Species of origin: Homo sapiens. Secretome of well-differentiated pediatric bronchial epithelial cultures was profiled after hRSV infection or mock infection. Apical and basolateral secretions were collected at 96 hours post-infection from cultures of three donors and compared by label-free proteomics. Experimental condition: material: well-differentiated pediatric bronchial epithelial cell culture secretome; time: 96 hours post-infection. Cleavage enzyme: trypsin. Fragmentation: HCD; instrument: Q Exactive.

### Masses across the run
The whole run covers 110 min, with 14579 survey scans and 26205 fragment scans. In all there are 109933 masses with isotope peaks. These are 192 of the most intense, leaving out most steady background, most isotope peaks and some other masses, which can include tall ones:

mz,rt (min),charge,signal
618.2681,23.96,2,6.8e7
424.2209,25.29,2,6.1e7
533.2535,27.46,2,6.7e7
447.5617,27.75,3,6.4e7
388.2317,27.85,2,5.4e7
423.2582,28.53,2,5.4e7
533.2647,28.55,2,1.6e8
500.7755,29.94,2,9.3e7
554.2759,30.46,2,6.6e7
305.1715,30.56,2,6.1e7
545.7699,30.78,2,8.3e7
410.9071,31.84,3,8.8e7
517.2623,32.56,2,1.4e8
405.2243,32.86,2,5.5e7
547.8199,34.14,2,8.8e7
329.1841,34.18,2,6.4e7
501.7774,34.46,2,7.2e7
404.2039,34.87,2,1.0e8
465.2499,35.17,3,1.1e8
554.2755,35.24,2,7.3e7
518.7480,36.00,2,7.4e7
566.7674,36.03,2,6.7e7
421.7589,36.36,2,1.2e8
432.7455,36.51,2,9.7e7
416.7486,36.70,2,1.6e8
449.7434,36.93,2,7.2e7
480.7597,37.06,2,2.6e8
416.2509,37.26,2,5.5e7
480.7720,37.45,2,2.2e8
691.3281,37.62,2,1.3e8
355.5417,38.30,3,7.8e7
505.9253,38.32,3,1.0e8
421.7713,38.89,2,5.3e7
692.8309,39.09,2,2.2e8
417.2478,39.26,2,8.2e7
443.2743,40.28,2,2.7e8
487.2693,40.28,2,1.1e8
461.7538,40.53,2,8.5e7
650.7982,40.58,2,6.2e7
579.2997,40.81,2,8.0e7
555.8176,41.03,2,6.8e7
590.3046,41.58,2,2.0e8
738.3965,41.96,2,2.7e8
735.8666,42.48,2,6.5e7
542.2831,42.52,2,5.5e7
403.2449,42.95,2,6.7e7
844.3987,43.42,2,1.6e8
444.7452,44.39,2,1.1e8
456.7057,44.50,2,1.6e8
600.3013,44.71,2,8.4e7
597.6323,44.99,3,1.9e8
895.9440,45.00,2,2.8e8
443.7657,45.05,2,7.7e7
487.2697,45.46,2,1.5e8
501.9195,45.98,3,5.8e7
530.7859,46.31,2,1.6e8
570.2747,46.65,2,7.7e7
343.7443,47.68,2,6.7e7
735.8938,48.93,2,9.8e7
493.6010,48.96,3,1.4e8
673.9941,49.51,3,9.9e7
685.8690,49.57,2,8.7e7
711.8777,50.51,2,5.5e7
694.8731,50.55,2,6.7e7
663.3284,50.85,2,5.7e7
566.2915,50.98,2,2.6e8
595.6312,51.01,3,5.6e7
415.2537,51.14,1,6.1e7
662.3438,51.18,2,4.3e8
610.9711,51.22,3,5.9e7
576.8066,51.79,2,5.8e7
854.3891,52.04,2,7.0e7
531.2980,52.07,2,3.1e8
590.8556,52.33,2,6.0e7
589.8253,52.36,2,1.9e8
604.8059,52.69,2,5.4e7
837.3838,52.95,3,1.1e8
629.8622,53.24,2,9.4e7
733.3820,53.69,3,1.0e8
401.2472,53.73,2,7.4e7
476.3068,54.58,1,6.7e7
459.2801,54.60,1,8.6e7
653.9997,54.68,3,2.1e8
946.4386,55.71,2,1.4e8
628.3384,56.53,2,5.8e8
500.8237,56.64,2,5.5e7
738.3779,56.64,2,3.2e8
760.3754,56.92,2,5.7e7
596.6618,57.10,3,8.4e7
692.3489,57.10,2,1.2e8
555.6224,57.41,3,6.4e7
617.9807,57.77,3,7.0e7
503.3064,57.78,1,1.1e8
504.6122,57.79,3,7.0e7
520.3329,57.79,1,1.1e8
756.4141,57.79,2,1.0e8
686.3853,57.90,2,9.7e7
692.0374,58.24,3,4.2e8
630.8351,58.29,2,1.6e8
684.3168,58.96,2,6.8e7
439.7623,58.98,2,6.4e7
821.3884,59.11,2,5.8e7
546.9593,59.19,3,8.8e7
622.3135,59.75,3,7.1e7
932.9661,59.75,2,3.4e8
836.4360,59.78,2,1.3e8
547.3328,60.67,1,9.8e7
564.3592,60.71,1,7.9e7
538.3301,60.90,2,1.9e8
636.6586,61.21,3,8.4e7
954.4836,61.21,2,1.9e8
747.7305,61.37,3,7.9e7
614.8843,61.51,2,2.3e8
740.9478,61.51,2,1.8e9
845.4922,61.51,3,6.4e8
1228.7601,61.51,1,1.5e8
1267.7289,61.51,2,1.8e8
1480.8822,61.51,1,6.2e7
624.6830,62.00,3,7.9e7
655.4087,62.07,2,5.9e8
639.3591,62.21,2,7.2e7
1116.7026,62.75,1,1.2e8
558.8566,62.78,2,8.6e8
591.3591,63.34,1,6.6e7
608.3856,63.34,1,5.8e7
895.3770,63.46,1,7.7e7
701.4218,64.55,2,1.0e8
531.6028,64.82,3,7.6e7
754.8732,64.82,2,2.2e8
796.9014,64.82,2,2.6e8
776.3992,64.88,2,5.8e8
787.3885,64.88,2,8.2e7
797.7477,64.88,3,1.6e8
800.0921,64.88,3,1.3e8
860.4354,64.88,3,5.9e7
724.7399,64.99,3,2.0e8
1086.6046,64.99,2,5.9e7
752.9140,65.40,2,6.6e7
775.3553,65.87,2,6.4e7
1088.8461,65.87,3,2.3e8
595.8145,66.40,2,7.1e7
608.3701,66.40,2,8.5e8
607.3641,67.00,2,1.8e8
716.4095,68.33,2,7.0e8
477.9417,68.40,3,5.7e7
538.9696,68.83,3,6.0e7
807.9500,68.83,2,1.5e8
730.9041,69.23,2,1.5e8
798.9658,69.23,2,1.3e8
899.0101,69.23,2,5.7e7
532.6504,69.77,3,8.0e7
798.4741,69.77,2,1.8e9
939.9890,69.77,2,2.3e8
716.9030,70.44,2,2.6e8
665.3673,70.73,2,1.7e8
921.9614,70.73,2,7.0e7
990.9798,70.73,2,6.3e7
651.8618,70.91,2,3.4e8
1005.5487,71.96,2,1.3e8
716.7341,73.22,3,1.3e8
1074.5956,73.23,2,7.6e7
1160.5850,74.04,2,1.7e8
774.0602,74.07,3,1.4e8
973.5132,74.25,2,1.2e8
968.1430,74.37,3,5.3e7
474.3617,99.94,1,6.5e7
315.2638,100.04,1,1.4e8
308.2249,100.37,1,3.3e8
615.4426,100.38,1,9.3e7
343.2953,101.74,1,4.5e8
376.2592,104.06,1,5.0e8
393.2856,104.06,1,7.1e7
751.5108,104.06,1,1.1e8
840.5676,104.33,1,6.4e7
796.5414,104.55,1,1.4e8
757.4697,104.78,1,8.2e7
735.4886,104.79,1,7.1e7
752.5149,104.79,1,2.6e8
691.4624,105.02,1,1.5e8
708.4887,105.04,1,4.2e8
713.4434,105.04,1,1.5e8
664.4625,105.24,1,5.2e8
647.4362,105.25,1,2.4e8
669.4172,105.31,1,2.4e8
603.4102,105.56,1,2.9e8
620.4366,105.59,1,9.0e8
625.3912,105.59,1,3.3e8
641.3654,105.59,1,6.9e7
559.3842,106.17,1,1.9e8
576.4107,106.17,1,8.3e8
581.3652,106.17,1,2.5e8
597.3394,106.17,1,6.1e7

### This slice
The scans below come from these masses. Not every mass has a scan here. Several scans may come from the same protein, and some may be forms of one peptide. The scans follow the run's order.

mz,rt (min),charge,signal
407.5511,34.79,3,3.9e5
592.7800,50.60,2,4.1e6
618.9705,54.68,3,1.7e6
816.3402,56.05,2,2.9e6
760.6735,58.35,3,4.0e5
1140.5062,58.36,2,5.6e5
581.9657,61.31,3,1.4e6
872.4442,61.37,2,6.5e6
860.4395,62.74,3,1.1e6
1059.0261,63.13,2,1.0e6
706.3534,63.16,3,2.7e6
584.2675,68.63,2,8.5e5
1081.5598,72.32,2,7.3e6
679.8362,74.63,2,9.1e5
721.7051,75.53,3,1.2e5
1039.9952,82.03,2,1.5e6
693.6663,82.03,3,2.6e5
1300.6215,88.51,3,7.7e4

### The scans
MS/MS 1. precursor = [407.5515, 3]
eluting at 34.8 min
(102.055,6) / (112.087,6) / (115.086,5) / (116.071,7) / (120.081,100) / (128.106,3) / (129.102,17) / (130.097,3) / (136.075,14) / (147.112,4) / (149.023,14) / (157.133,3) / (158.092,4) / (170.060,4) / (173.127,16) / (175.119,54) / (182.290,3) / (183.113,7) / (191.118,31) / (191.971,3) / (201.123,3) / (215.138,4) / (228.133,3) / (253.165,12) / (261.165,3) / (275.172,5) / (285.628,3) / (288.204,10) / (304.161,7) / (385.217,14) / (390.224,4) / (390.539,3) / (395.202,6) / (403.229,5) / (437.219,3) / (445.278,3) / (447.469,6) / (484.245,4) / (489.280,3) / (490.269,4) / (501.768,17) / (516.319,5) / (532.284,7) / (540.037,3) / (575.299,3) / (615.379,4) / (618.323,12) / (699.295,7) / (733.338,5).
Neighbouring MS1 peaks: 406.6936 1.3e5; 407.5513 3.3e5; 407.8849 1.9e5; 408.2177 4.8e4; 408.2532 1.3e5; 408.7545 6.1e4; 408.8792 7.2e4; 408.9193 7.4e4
Best hit: AFLRN[Deamidated]SQVER (0.90)
From: Mucin-4 (MUC4, Q99102)
Fragment ions:
(102.055,6) immonium E / (112.087,6) immonium R-NH3 / (115.086,5) ? / (116.071,7) ? / (120.081,100) immonium F / (128.106,3) ? / (129.102,17) ? / (130.097,3) ? / (136.075,14) ? / (147.112,4) ? / (149.023,14) ? / (157.133,3) ? / (158.092,4) y_1-NH3 / (170.060,4) ? / (173.127,16) ? / (175.119,54) y_1 / (182.290,3) ? / (183.113,7) ? / (191.118,31) a_2 / (191.971,3) ? / (201.123,3) ? / (215.138,4) ? / (228.133,3) internal QV / (253.165,12) ? / (261.165,3) ? / (275.172,5) ? / (285.628,3) ? / (288.204,10) ? / (304.161,7) y_2 / (385.217,14) y_3-H2O / (390.224,4) ? / (390.539,3) ? / (395.202,6) ? / (403.229,5) y_3 / (437.219,3) ? / (445.278,3) ? / (447.469,6) ? / (484.245,4) ? / (489.280,3) ? / (490.269,4) ? / (501.768,17) y_8++ / (516.319,5) ? / (532.284,7) internal FLRN[Deamidated] / (540.037,3) ? / (575.299,3) y_9++ / (615.379,4) ? / (618.323,12) y_5 / (699.295,7) ? / (733.338,5) y_6.

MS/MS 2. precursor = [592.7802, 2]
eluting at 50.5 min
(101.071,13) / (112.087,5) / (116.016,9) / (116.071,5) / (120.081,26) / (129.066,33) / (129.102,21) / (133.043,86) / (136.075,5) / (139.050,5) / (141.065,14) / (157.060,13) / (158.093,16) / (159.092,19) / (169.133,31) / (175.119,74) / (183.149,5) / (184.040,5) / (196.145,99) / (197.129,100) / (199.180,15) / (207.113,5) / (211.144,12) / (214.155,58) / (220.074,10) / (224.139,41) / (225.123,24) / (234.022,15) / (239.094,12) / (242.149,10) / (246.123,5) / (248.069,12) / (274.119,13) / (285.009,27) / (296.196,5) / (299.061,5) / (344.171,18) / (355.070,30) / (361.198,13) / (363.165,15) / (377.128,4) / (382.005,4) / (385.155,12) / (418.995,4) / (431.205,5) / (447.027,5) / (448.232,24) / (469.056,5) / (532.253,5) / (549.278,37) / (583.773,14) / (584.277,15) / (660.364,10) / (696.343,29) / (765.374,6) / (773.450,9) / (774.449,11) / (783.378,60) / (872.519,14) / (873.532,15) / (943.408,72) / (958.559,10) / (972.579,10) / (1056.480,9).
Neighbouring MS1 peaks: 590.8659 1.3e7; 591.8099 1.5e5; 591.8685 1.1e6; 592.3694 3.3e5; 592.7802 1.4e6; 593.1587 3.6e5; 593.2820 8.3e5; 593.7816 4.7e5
Best hit: QLC[Carbamidomethyl]SFTSWR (0.99)
From: Mucin-4 (MUC4, Q99102)
Fragment ions:
(101.071,13) a_1 / (112.087,5) immonium R-NH3 / (116.016,9) ? / (116.071,5) ? / (120.081,26) immonium F / (129.066,33) ? / (129.102,21) ? / (133.043,86) immonium C(cam) / (136.075,5) ? / (139.050,5) ? / (141.065,14) ? / (157.060,13) ? / (158.093,16) y_1-NH3 / (159.092,19) immonium W / (169.133,31) ? / (175.119,74) y_1 / (183.149,5) ? / (184.040,5) ? / (196.145,99) ? / (197.129,100) ? / (199.180,15) ? / (207.113,5) ? / (211.144,12) ? / (214.155,58) a_2 / (220.074,10) internal C[Carbamidomethyl]S-CO / (224.139,41) b_2-H2O / (225.123,24) b_2-NH3 / (234.022,15) ? / (239.094,12) ? / (242.149,10) b_2 / (246.123,5) internal SW-CO / (248.069,12) internal C[Carbamidomethyl]S / (274.119,13) internal SW / (285.009,27) ? / (296.196,5) ? / (299.061,5) ? / (344.171,18) y_2-NH3 / (355.070,30) ? / (361.198,13) y_2 / (363.165,15) ? / (377.128,4) ? / (382.005,4) ? / (385.155,12) b_3-NH3 / (418.995,4) ? / (431.205,5) y_3-NH3 / (447.027,5) ? / (448.232,24) y_3 / (469.056,5) ? / (532.253,5) y_4-NH3 / (549.278,37) y_4 / (583.773,14) precursor-H2O++ / (584.277,15) precursor-H2O++ isotope / (660.364,10) ? / (696.343,29) y_5 / (765.374,6) y_6-H2O / (773.450,9) ? / (774.449,11) ? / (783.378,60) y_6 / (872.519,14) ? / (873.532,15) ? / (943.408,72) y_7 / (958.559,10) ? / (972.579,10) ? / (1056.480,9) ?.

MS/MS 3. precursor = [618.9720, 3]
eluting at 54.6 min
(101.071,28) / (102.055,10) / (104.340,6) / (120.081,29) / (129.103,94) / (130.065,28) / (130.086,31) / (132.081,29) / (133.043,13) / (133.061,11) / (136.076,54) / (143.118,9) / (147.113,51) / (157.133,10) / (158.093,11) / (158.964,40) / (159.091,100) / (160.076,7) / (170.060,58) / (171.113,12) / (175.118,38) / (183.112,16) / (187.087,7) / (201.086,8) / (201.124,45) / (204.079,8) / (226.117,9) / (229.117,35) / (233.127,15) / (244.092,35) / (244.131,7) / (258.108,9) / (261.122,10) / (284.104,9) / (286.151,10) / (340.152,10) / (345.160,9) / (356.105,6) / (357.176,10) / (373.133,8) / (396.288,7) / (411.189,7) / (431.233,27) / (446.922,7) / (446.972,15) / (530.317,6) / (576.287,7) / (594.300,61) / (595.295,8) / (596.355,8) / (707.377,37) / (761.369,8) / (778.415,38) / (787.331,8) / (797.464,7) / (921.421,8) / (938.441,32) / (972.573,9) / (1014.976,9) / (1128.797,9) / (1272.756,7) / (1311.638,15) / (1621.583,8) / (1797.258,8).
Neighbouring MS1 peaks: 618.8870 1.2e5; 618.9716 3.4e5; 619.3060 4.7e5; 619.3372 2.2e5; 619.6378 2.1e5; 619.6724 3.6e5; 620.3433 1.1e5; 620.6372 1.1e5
Best hit: WNDKPYLC[Carbamidomethyl]ALYQQR (0.99)
From: Mucin-4 (MUC4, Q99102)
Fragment ions:
(101.071,28) immonium Q / (102.055,10) ? / (104.340,6) ? / (120.081,29) ? / (129.103,94) ? / (130.065,28) ? / (130.086,31) ? / (132.081,29) ? / (133.043,13) immonium C(cam) / (133.061,11) ? / (136.076,54) immonium Y / (143.118,9) ? / (147.113,51) ? / (157.133,10) ? / (158.093,11) y_1-NH3 / (158.964,40) ? / (159.091,100) immonium W / (160.076,7) ? / (170.060,58) ? / (171.113,12) ? / (175.118,38) y_1 / (183.112,16) ? / (187.087,7) ? / (201.086,8) ? / (201.124,45) ? / (204.079,8) ? / (226.117,9) ? / (229.117,35) ? / (233.127,15) ? / (244.092,35) ? / (244.131,7) ? / (258.108,9) ? / (261.122,10) ? / (284.104,9) b_2-NH3 / (286.151,10) y_2-NH3 / (340.152,10) ? / (345.160,9) ? / (356.105,6) ? / (357.176,10) ? / (373.133,8) ? / (396.288,7) ? / (411.189,7) ? / (431.233,27) y_3 / (446.922,7) ? / (446.972,15) ? / (530.317,6) ? / (576.287,7) y_4-H2O / (594.300,61) y_4 / (595.295,8) ? / (596.355,8) ? / (707.377,37) y_5 / (761.369,8) ? / (778.415,38) y_6 / (787.331,8) b_6-NH3 / (797.464,7) ? / (921.421,8) y_7-NH3 / (938.441,32) y_7 / (972.573,9) ? / (1014.976,9) ? / (1128.797,9) ? / (1272.756,7) ? / (1311.638,15) y_10 / (1621.583,8) ? / (1797.258,8) ?.

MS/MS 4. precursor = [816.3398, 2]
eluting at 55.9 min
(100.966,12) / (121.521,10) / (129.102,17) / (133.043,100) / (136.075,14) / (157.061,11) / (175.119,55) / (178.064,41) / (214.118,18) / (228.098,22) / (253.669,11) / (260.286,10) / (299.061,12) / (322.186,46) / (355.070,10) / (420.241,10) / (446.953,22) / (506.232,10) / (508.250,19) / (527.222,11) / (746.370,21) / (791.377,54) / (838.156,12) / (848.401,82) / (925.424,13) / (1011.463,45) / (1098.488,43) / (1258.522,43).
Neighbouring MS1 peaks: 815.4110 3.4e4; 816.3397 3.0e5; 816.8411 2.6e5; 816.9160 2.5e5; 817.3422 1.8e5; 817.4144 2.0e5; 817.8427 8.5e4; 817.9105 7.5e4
Best hit: GGVC[Carbamidomethyl]C[Carbamidomethyl]SYGPWGEFR (0.99)
From: Mucin-4 (MUC4, Q99102)
Fragment ions:
(100.966,12) ? / (121.521,10) ? / (129.102,17) ? / (133.043,100) immonium C(cam) / (136.075,14) immonium Y / (157.061,11) ? / (175.119,55) y_1 / (178.064,41) ? / (214.118,18) b_3 / (228.098,22) ? / (253.669,11) ? / (260.286,10) ? / (299.061,12) ? / (322.186,46) y_2 / (355.070,10) ? / (420.241,10) ? / (446.953,22) ? / (506.232,10) y_8++ / (508.250,19) y_4 / (527.222,11) ? / (746.370,21) ? / (791.377,54) y_6 / (838.156,12) ? / (848.401,82) y_7 / (925.424,13) ? / (1011.463,45) y_8 / (1098.488,43) y_9 / (1258.522,43) y_10.

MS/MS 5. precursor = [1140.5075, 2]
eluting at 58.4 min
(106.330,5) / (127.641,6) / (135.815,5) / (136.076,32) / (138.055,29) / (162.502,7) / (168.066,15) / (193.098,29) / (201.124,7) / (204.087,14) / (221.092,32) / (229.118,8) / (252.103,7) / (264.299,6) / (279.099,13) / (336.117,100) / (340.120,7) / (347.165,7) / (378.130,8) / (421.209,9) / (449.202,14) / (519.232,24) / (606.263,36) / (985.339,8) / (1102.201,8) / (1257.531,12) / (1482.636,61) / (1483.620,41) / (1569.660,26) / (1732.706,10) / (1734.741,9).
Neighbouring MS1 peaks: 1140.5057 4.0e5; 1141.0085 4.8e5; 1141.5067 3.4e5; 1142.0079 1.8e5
Best hit: GYDLVYSPQSGFTC[Carbamidomethyl]VSPC[Carbamidomethyl]SR (0.90)
From: Mucin-4 (MUC4, Q99102)
Fragment ions:
(106.330,5) ? / (127.641,6) ? / (135.815,5) ? / (136.076,32) immonium Y / (138.055,29) ? / (162.502,7) ? / (168.066,15) ? / (193.098,29) a_2 / (201.124,7) internal DL-CO / (204.087,14) ? / (221.092,32) b_2 / (229.118,8) internal DL / (252.103,7) ? / (264.299,6) ? / (279.099,13) internal YD / (336.117,100) b_3 / (340.120,7) ? / (347.165,7) ? / (378.130,8) ? / (421.209,9) a_4 / (449.202,14) b_4 / (519.232,24) y_4 / (606.263,36) y_5 / (985.339,8) ? / (1102.201,8) ? / (1257.531,12) y_11 / (1482.636,61) y_13 / (1483.620,41) ? / (1569.660,26) y_14 / (1732.706,10) ? / (1734.741,9) ?.

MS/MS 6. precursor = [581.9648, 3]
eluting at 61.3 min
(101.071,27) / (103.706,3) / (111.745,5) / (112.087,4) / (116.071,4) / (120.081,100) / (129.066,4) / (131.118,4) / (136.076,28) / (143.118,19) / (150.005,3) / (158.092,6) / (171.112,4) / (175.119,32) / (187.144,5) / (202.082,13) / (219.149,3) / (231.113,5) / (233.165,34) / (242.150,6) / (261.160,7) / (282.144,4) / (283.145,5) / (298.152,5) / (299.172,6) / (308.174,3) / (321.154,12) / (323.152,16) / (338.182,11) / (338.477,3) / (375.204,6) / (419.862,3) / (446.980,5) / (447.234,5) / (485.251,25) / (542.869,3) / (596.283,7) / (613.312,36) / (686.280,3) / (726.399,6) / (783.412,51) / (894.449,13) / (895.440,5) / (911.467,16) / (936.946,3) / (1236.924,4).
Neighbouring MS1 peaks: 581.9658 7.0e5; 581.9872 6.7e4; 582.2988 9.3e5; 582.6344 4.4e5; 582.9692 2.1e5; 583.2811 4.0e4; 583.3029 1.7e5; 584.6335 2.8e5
Best hit: FLNSNSGLQGLQFYR (0.99)
From: Mucin-4 (MUC4, Q99102)
Fragment ions:
(101.071,27) immonium Q / (103.706,3) ? / (111.745,5) ? / (112.087,4) immonium R-NH3 / (116.071,4) ? / (120.081,100) immonium F / (129.066,4) ? / (131.118,4) ? / (136.076,28) immonium Y / (143.118,19) internal GL-CO / (150.005,3) ? / (158.092,6) y_1-NH3 / (171.112,4) internal GL / (175.119,32) y_1 / (187.144,5) ? / (202.082,13) internal NS / (219.149,3) ? / (231.113,5) ? / (233.165,34) a_2 / (242.150,6) internal LQ / (261.160,7) b_2 / (282.144,4) ? / (283.145,5) ? / (298.152,5) ? / (299.172,6) internal GLQ / (308.174,3) ? / (321.154,12) y_2-NH3 / (323.152,16) ? / (338.182,11) y_2 / (338.477,3) ? / (375.204,6) b_3 / (419.862,3) ? / (446.980,5) ? / (447.234,5) ? / (485.251,25) y_3 / (542.869,3) ? / (596.283,7) y_4-NH3 / (613.312,36) y_4 / (686.280,3) ? / (726.399,6) y_5 / (783.412,51) y_6 / (894.449,13) y_7-NH3 / (895.440,5) ? / (911.467,16) y_7 / (936.946,3) ? / (1236.924,4) ?.

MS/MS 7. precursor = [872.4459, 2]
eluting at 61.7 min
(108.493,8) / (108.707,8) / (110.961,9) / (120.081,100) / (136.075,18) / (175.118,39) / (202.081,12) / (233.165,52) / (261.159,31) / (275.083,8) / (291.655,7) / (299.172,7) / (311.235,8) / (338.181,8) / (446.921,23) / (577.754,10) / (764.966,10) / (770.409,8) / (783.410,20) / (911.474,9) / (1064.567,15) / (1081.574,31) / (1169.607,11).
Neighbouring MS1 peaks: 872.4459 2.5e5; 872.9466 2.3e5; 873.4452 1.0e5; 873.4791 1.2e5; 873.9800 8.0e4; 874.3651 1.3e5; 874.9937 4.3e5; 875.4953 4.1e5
Same neutral mass as scan 6, at another charge and at about the same time. Shared peaks include that scan's b_2, y_1, y_2, y_6 and y_7.
Best hit: FLNSNSGLQGLQFYR (0.90)
From: Mucin-4 (MUC4, Q99102)
Fragment ions:
(108.493,8) ? / (108.707,8) ? / (110.961,9) ? / (120.081,100) immonium F / (136.075,18) immonium Y / (175.118,39) y_1 / (202.081,12) internal NS / (233.165,52) a_2 / (261.159,31) b_2 / (275.083,8) ? / (291.655,7) ? / (299.172,7) internal GLQ / (311.235,8) ? / (338.181,8) y_2 / (446.921,23) ? / (577.754,10) ? / (764.966,10) ? / (770.409,8) ? / (783.410,20) y_6 / (911.474,9) y_7 / (1064.567,15) ? / (1081.574,31) y_9 / (1169.607,11) ?.

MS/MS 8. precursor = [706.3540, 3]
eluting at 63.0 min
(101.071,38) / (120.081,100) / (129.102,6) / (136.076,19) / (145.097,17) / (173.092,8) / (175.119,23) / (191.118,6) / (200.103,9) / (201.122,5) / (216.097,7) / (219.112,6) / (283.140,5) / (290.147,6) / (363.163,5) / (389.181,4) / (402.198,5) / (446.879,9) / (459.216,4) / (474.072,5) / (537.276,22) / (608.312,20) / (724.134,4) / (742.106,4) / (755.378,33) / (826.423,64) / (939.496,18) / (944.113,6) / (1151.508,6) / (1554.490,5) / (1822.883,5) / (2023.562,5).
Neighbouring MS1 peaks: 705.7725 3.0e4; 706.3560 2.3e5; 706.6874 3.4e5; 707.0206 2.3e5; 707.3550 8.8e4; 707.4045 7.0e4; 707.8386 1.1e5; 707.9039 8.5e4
Best hit: TAQTGSAQATNFIAFAAQYR (0.90)
From: Mucin-4 (MUC4, Q99102)
Fragment ions:
(101.071,38) immonium Q / (120.081,100) immonium F / (129.102,6) ? / (136.076,19) immonium Y / (145.097,17) a_2 / (173.092,8) b_2 / (175.119,23) y_1 / (191.118,6) internal AF-CO / (200.103,9) internal AQ / (201.122,5) ? / (216.097,7) internal TN / (219.112,6) internal AF / (283.140,5) b_3-H2O / (290.147,6) internal AFA / (363.163,5) internal TNF / (389.181,4) ? / (402.198,5) b_4 / (446.879,9) ? / (459.216,4) b_5 / (474.072,5) ? / (537.276,22) y_4 / (608.312,20) y_5 / (724.134,4) ? / (742.106,4) ? / (755.378,33) y_6 / (826.423,64) y_7 / (939.496,18) y_8 / (944.113,6) ? / (1151.508,6) ? / (1554.490,5) ? / (1822.883,5) ? / (2023.562,5) ?.

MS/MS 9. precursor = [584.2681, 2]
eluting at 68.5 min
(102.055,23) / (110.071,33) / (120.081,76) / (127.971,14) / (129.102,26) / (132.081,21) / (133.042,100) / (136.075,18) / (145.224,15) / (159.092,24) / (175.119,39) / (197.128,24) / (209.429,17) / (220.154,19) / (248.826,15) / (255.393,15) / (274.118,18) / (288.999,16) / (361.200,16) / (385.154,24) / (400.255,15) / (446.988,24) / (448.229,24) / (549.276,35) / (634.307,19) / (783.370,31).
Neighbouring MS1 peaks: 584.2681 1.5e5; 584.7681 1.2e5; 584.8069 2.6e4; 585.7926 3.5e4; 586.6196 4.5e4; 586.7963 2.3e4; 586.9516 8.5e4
Relative to scan 2, the neutral mass is about 17.02 Da lighter. The peaks in common include scan 2's y_1, y_2, y_3, y_4 and y_6.
Best hit: [Gln->pyro-Glu]-QLC[Carbamidomethyl]SFTSWR (0.99)
From: Mucin-4 (MUC4, Q99102)
Fragment ions:
(102.055,23) ? / (110.071,33) ? / (120.081,76) immonium F / (127.971,14) ? / (129.102,26) ? / (132.081,21) ? / (133.042,100) immonium C(cam) / (136.075,18) ? / (145.224,15) ? / (159.092,24) immonium W / (175.119,39) y_1 / (197.128,24) a_2 / (209.429,17) ? / (220.154,19) ? / (248.826,15) ? / (255.393,15) ? / (274.118,18) internal SW / (288.999,16) ? / (361.200,16) y_2 / (385.154,24) b_3 / (400.255,15) ? / (446.988,24) ? / (448.229,24) y_3 / (549.276,35) y_4 / (634.307,19) ? / (783.370,31) y_6.

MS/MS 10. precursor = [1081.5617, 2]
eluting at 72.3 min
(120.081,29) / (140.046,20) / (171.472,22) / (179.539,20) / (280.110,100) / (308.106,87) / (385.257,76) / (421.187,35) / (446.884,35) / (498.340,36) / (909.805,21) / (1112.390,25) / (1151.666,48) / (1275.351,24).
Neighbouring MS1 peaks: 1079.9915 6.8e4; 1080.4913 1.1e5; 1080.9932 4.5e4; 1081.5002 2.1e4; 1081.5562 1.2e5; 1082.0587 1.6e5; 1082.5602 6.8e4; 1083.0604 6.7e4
Best hit: C[Carbamidomethyl]FLAGNNFSPTVNLELPLR (0.90)
From: Mucin-4 (MUC4, Q99102)
Fragment ions:
(120.081,29) immonium F / (140.046,20) ? / (171.472,22) ? / (179.539,20) ? / (280.110,100) a_2 / (308.106,87) b_2 / (385.257,76) y_3 / (421.187,35) b_3 / (446.884,35) ? / (498.340,36) y_4 / (909.805,21) ? / (1112.390,25) ? / (1151.666,48) y_10 / (1275.351,24) ?.

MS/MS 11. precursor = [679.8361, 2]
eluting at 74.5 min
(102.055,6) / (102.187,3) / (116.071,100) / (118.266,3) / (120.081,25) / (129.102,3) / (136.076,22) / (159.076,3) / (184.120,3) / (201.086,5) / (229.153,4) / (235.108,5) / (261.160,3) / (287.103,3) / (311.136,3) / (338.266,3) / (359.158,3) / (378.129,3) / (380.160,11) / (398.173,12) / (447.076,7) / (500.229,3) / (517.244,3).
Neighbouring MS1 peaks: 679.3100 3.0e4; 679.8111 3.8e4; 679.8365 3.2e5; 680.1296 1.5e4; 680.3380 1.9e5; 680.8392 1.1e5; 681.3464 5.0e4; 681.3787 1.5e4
Best hit: FSYFLNSAEALP (0.90)
From: Mucin-4 (MUC4, Q99102)
Fragment ions:
(102.055,6) immonium E / (102.187,3) ? / (116.071,100) y_1 / (118.266,3) ? / (120.081,25) immonium F / (129.102,3) ? / (136.076,22) immonium Y / (159.076,3) internal SA / (184.120,3) ? / (201.086,5) internal AE / (229.153,4) y_2 / (235.108,5) b_2 / (261.160,3) internal FL / (287.103,3) ? / (311.136,3) ? / (338.266,3) ? / (359.158,3) internal SAEA / (378.129,3) ? / (380.160,11) b_3-H2O / (398.173,12) b_3 / (447.076,7) ? / (500.229,3) ? / (517.244,3) ?.

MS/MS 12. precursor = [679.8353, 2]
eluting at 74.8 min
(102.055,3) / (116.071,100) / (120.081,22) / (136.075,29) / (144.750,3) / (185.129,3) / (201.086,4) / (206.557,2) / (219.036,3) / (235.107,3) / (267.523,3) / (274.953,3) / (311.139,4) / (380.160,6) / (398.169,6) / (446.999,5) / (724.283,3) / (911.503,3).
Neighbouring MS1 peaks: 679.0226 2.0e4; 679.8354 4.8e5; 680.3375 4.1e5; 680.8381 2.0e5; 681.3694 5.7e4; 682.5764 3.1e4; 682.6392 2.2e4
The same precursor as scan 11 and at about the same time. Recurring here: that scan's b_2, b_3 and y_1.
Best hit: FSYFLNSAEALP (0.90)
From: Mucin-4 (MUC4, Q99102)
Fragment ions:
(102.055,3) immonium E / (116.071,100) y_1 / (120.081,22) immonium F / (136.075,29) immonium Y / (144.750,3) ? / (185.129,3) internal AL / (201.086,4) internal AE / (206.557,2) ? / (219.036,3) ? / (235.107,3) b_2 / (267.523,3) ? / (274.953,3) ? / (311.139,4) internal YF / (380.160,6) b_3-H2O / (398.169,6) b_3 / (446.999,5) ? / (724.283,3) ? / (911.503,3) ?.

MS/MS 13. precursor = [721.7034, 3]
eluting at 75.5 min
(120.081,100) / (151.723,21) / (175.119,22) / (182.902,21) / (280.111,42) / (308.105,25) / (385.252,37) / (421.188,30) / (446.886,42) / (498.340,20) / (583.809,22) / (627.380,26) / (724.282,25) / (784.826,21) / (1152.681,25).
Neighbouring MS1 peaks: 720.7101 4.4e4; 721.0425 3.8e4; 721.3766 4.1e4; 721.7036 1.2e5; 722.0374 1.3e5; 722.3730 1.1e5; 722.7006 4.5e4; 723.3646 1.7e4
Best hit: C[Carbamidomethyl]FLAGN[Deamidated]NFSPTVNLELPLR (0.35); or C[Carbamidomethyl]FLAGNN[Deamidated]FSPTVNLELPLR (0.35); or C[Carbamidomethyl]FLAGNNFSPTVN[Deamidated]LELPLR (0.20)
From: Mucin-4 (MUC4, Q99102)
Fragment ions (top candidate):
(120.081,100) immonium F / (151.723,21) ? / (175.119,22) y_1 / (182.902,21) ? / (280.111,42) a_2 / (308.105,25) b_2 / (385.252,37) y_3 / (421.188,30) b_3 / (446.886,42) ? / (498.340,20) y_4 / (583.809,22) ? / (627.380,26) y_5 / (724.282,25) ? / (784.826,21) ? / (1152.681,25) ?.

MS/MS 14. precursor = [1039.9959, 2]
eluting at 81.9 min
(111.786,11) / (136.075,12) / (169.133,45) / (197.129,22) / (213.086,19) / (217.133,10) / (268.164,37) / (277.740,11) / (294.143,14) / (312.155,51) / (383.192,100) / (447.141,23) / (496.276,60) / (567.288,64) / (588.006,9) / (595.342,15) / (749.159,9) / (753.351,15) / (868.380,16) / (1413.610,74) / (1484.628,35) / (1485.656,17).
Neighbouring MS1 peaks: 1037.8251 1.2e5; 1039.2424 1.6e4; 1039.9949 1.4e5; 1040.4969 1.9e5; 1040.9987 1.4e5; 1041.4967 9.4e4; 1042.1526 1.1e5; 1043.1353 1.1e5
Best hit: DPVALVAPFWDDADFSTGR (0.99)
From: Mucin-4 (MUC4, Q99102)
Fragment ions:
(111.786,11) ? / (136.075,12) ? / (169.133,45) internal PV-CO / (197.129,22) internal PV / (213.086,19) b_2 / (217.133,10) ? / (268.164,37) internal PVA / (277.740,11) ? / (294.143,14) b_3-H2O / (312.155,51) b_3 / (383.192,100) b_4 / (447.141,23) ? / (496.276,60) b_5 / (567.288,64) y_5 / (588.006,9) ? / (595.342,15) b_6 / (749.159,9) ? / (753.351,15) y_7 / (868.380,16) y_8 / (1413.610,74) y_12 / (1484.628,35) ? / (1485.656,17) ?.

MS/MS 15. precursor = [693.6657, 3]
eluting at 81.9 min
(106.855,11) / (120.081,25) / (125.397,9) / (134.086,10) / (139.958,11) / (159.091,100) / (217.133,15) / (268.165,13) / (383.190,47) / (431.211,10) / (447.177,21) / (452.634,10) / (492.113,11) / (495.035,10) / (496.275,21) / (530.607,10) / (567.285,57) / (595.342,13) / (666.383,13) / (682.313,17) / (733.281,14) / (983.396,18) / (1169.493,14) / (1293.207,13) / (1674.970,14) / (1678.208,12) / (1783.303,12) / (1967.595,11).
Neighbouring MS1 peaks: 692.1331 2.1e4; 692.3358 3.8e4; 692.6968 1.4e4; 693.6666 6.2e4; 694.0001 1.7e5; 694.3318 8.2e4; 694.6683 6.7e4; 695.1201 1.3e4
Same neutral mass as scan 14, at another charge and at about the same time. Recurring here: that scan's b_4, b_5, b_6 and y_5.
Best hit: DPVALVAPFWDDADFSTGR (0.90)
From: Mucin-4 (MUC4, Q99102)
Fragment ions:
(106.855,11) ? / (120.081,25) immonium F / (125.397,9) ? / (134.086,10) ? / (139.958,11) ? / (159.091,100) immonium W / (217.133,15) ? / (268.165,13) internal PVA / (383.190,47) b_4 / (431.211,10) ? / (447.177,21) ? / (452.634,10) ? / (492.113,11) ? / (495.035,10) ? / (496.275,21) b_5 / (530.607,10) ? / (567.285,57) y_5 / (595.342,13) b_6 / (666.383,13) b_7 / (682.313,17) y_6 / (733.281,14) ? / (983.396,18) y_9 / (1169.493,14) y_10 / (1293.207,13) ? / (1674.970,14) ? / (1678.208,12) ? / (1783.303,12) ? / (1967.595,11) ?.

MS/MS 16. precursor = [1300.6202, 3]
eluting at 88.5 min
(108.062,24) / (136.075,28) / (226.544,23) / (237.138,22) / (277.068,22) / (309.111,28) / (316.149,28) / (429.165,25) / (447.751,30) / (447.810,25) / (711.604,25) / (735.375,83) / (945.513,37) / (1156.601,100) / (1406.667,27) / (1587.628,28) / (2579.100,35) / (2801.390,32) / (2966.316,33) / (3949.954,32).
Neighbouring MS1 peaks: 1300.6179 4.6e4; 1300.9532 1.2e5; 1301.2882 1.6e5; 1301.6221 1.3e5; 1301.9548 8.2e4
Best hit: DSLYFTDNGQIIFPESDYQIFSYPNPLPTGFTGR (0.60)
From: Mucin-4 (MUC4, Q99102), if the peptide is right
Fragment ions:
(108.062,24) y_2-NH3++ / (136.075,28) immonium Y / (226.544,23) ? / (237.138,22) ? / (277.068,22) ? / (309.111,28) ? / (316.149,28) b_3 / (429.165,25) internal PESD / (447.751,30) ? / (447.810,25) ? / (711.604,25) ? / (735.375,83) y_7 / (945.513,37) y_9 / (1156.601,100) y_11 / (1406.667,27) ? / (1587.628,28) ? / (2579.100,35) ? / (2801.390,32) ? / (2966.316,33) ? / (3949.954,32) ?.

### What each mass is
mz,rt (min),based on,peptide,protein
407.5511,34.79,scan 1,AFLRN[Deamidated]SQVER,MUC4
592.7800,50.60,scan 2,QLC[Carbamidomethyl]SFTSWR,MUC4
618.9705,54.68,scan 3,WNDKPYLC[Carbamidomethyl]ALYQQR,MUC4
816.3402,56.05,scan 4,GGVC[Carbamidomethyl]C[Carbamidomethyl]SYGPWGEFR,MUC4
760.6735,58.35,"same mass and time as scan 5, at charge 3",GYDLVYSPQSGFTC[Carbamidomethyl]VSPC[Carbamidomethyl]SR,MUC4
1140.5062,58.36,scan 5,GYDLVYSPQSGFTC[Carbamidomethyl]VSPC[Carbamidomethyl]SR,MUC4
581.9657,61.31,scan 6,FLNSNSGLQGLQFYR,MUC4
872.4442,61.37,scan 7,FLNSNSGLQGLQFYR,MUC4
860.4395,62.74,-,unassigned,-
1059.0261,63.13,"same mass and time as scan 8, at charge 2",TAQTGSAQATNFIAFAAQYR,MUC4
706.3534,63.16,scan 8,TAQTGSAQATNFIAFAAQYR,MUC4
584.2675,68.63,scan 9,[Gln->pyro-Glu]-QLC[Carbamidomethyl]SFTSWR,MUC4
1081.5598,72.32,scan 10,C[Carbamidomethyl]FLAGNNFSPTVNLELPLR,MUC4
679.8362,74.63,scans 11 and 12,FSYFLNSAEALP,MUC4
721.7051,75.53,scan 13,C[Carbamidomethyl]FLAGN[Deamidated]NFSPTVNLELPLR (uncertain),MUC4
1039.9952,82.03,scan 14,DPVALVAPFWDDADFSTGR,MUC4
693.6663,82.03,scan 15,DPVALVAPFWDDADFSTGR,MUC4
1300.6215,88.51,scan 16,DSLYFTDNGQIIFPESDYQIFSYPNPLPTGFTGR (uncertain),"MUC4, if the peptide is right"

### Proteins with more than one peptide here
- Scans 1, 2, 3, 4, 5, 6, 7, 8, 9, 10, 11, 12, 13, 14 and 15: 10 peptides of Mucin-4 (MUC4, Q99102). These scans cover residues 4390-4408, 4534-4548, 4608-4630, 4654-4667, 4724-4743, 5156-5174, 5206-5215, 5307-5326 and 5401-5412 of its 5412 residues. Scan 16 may belong here too.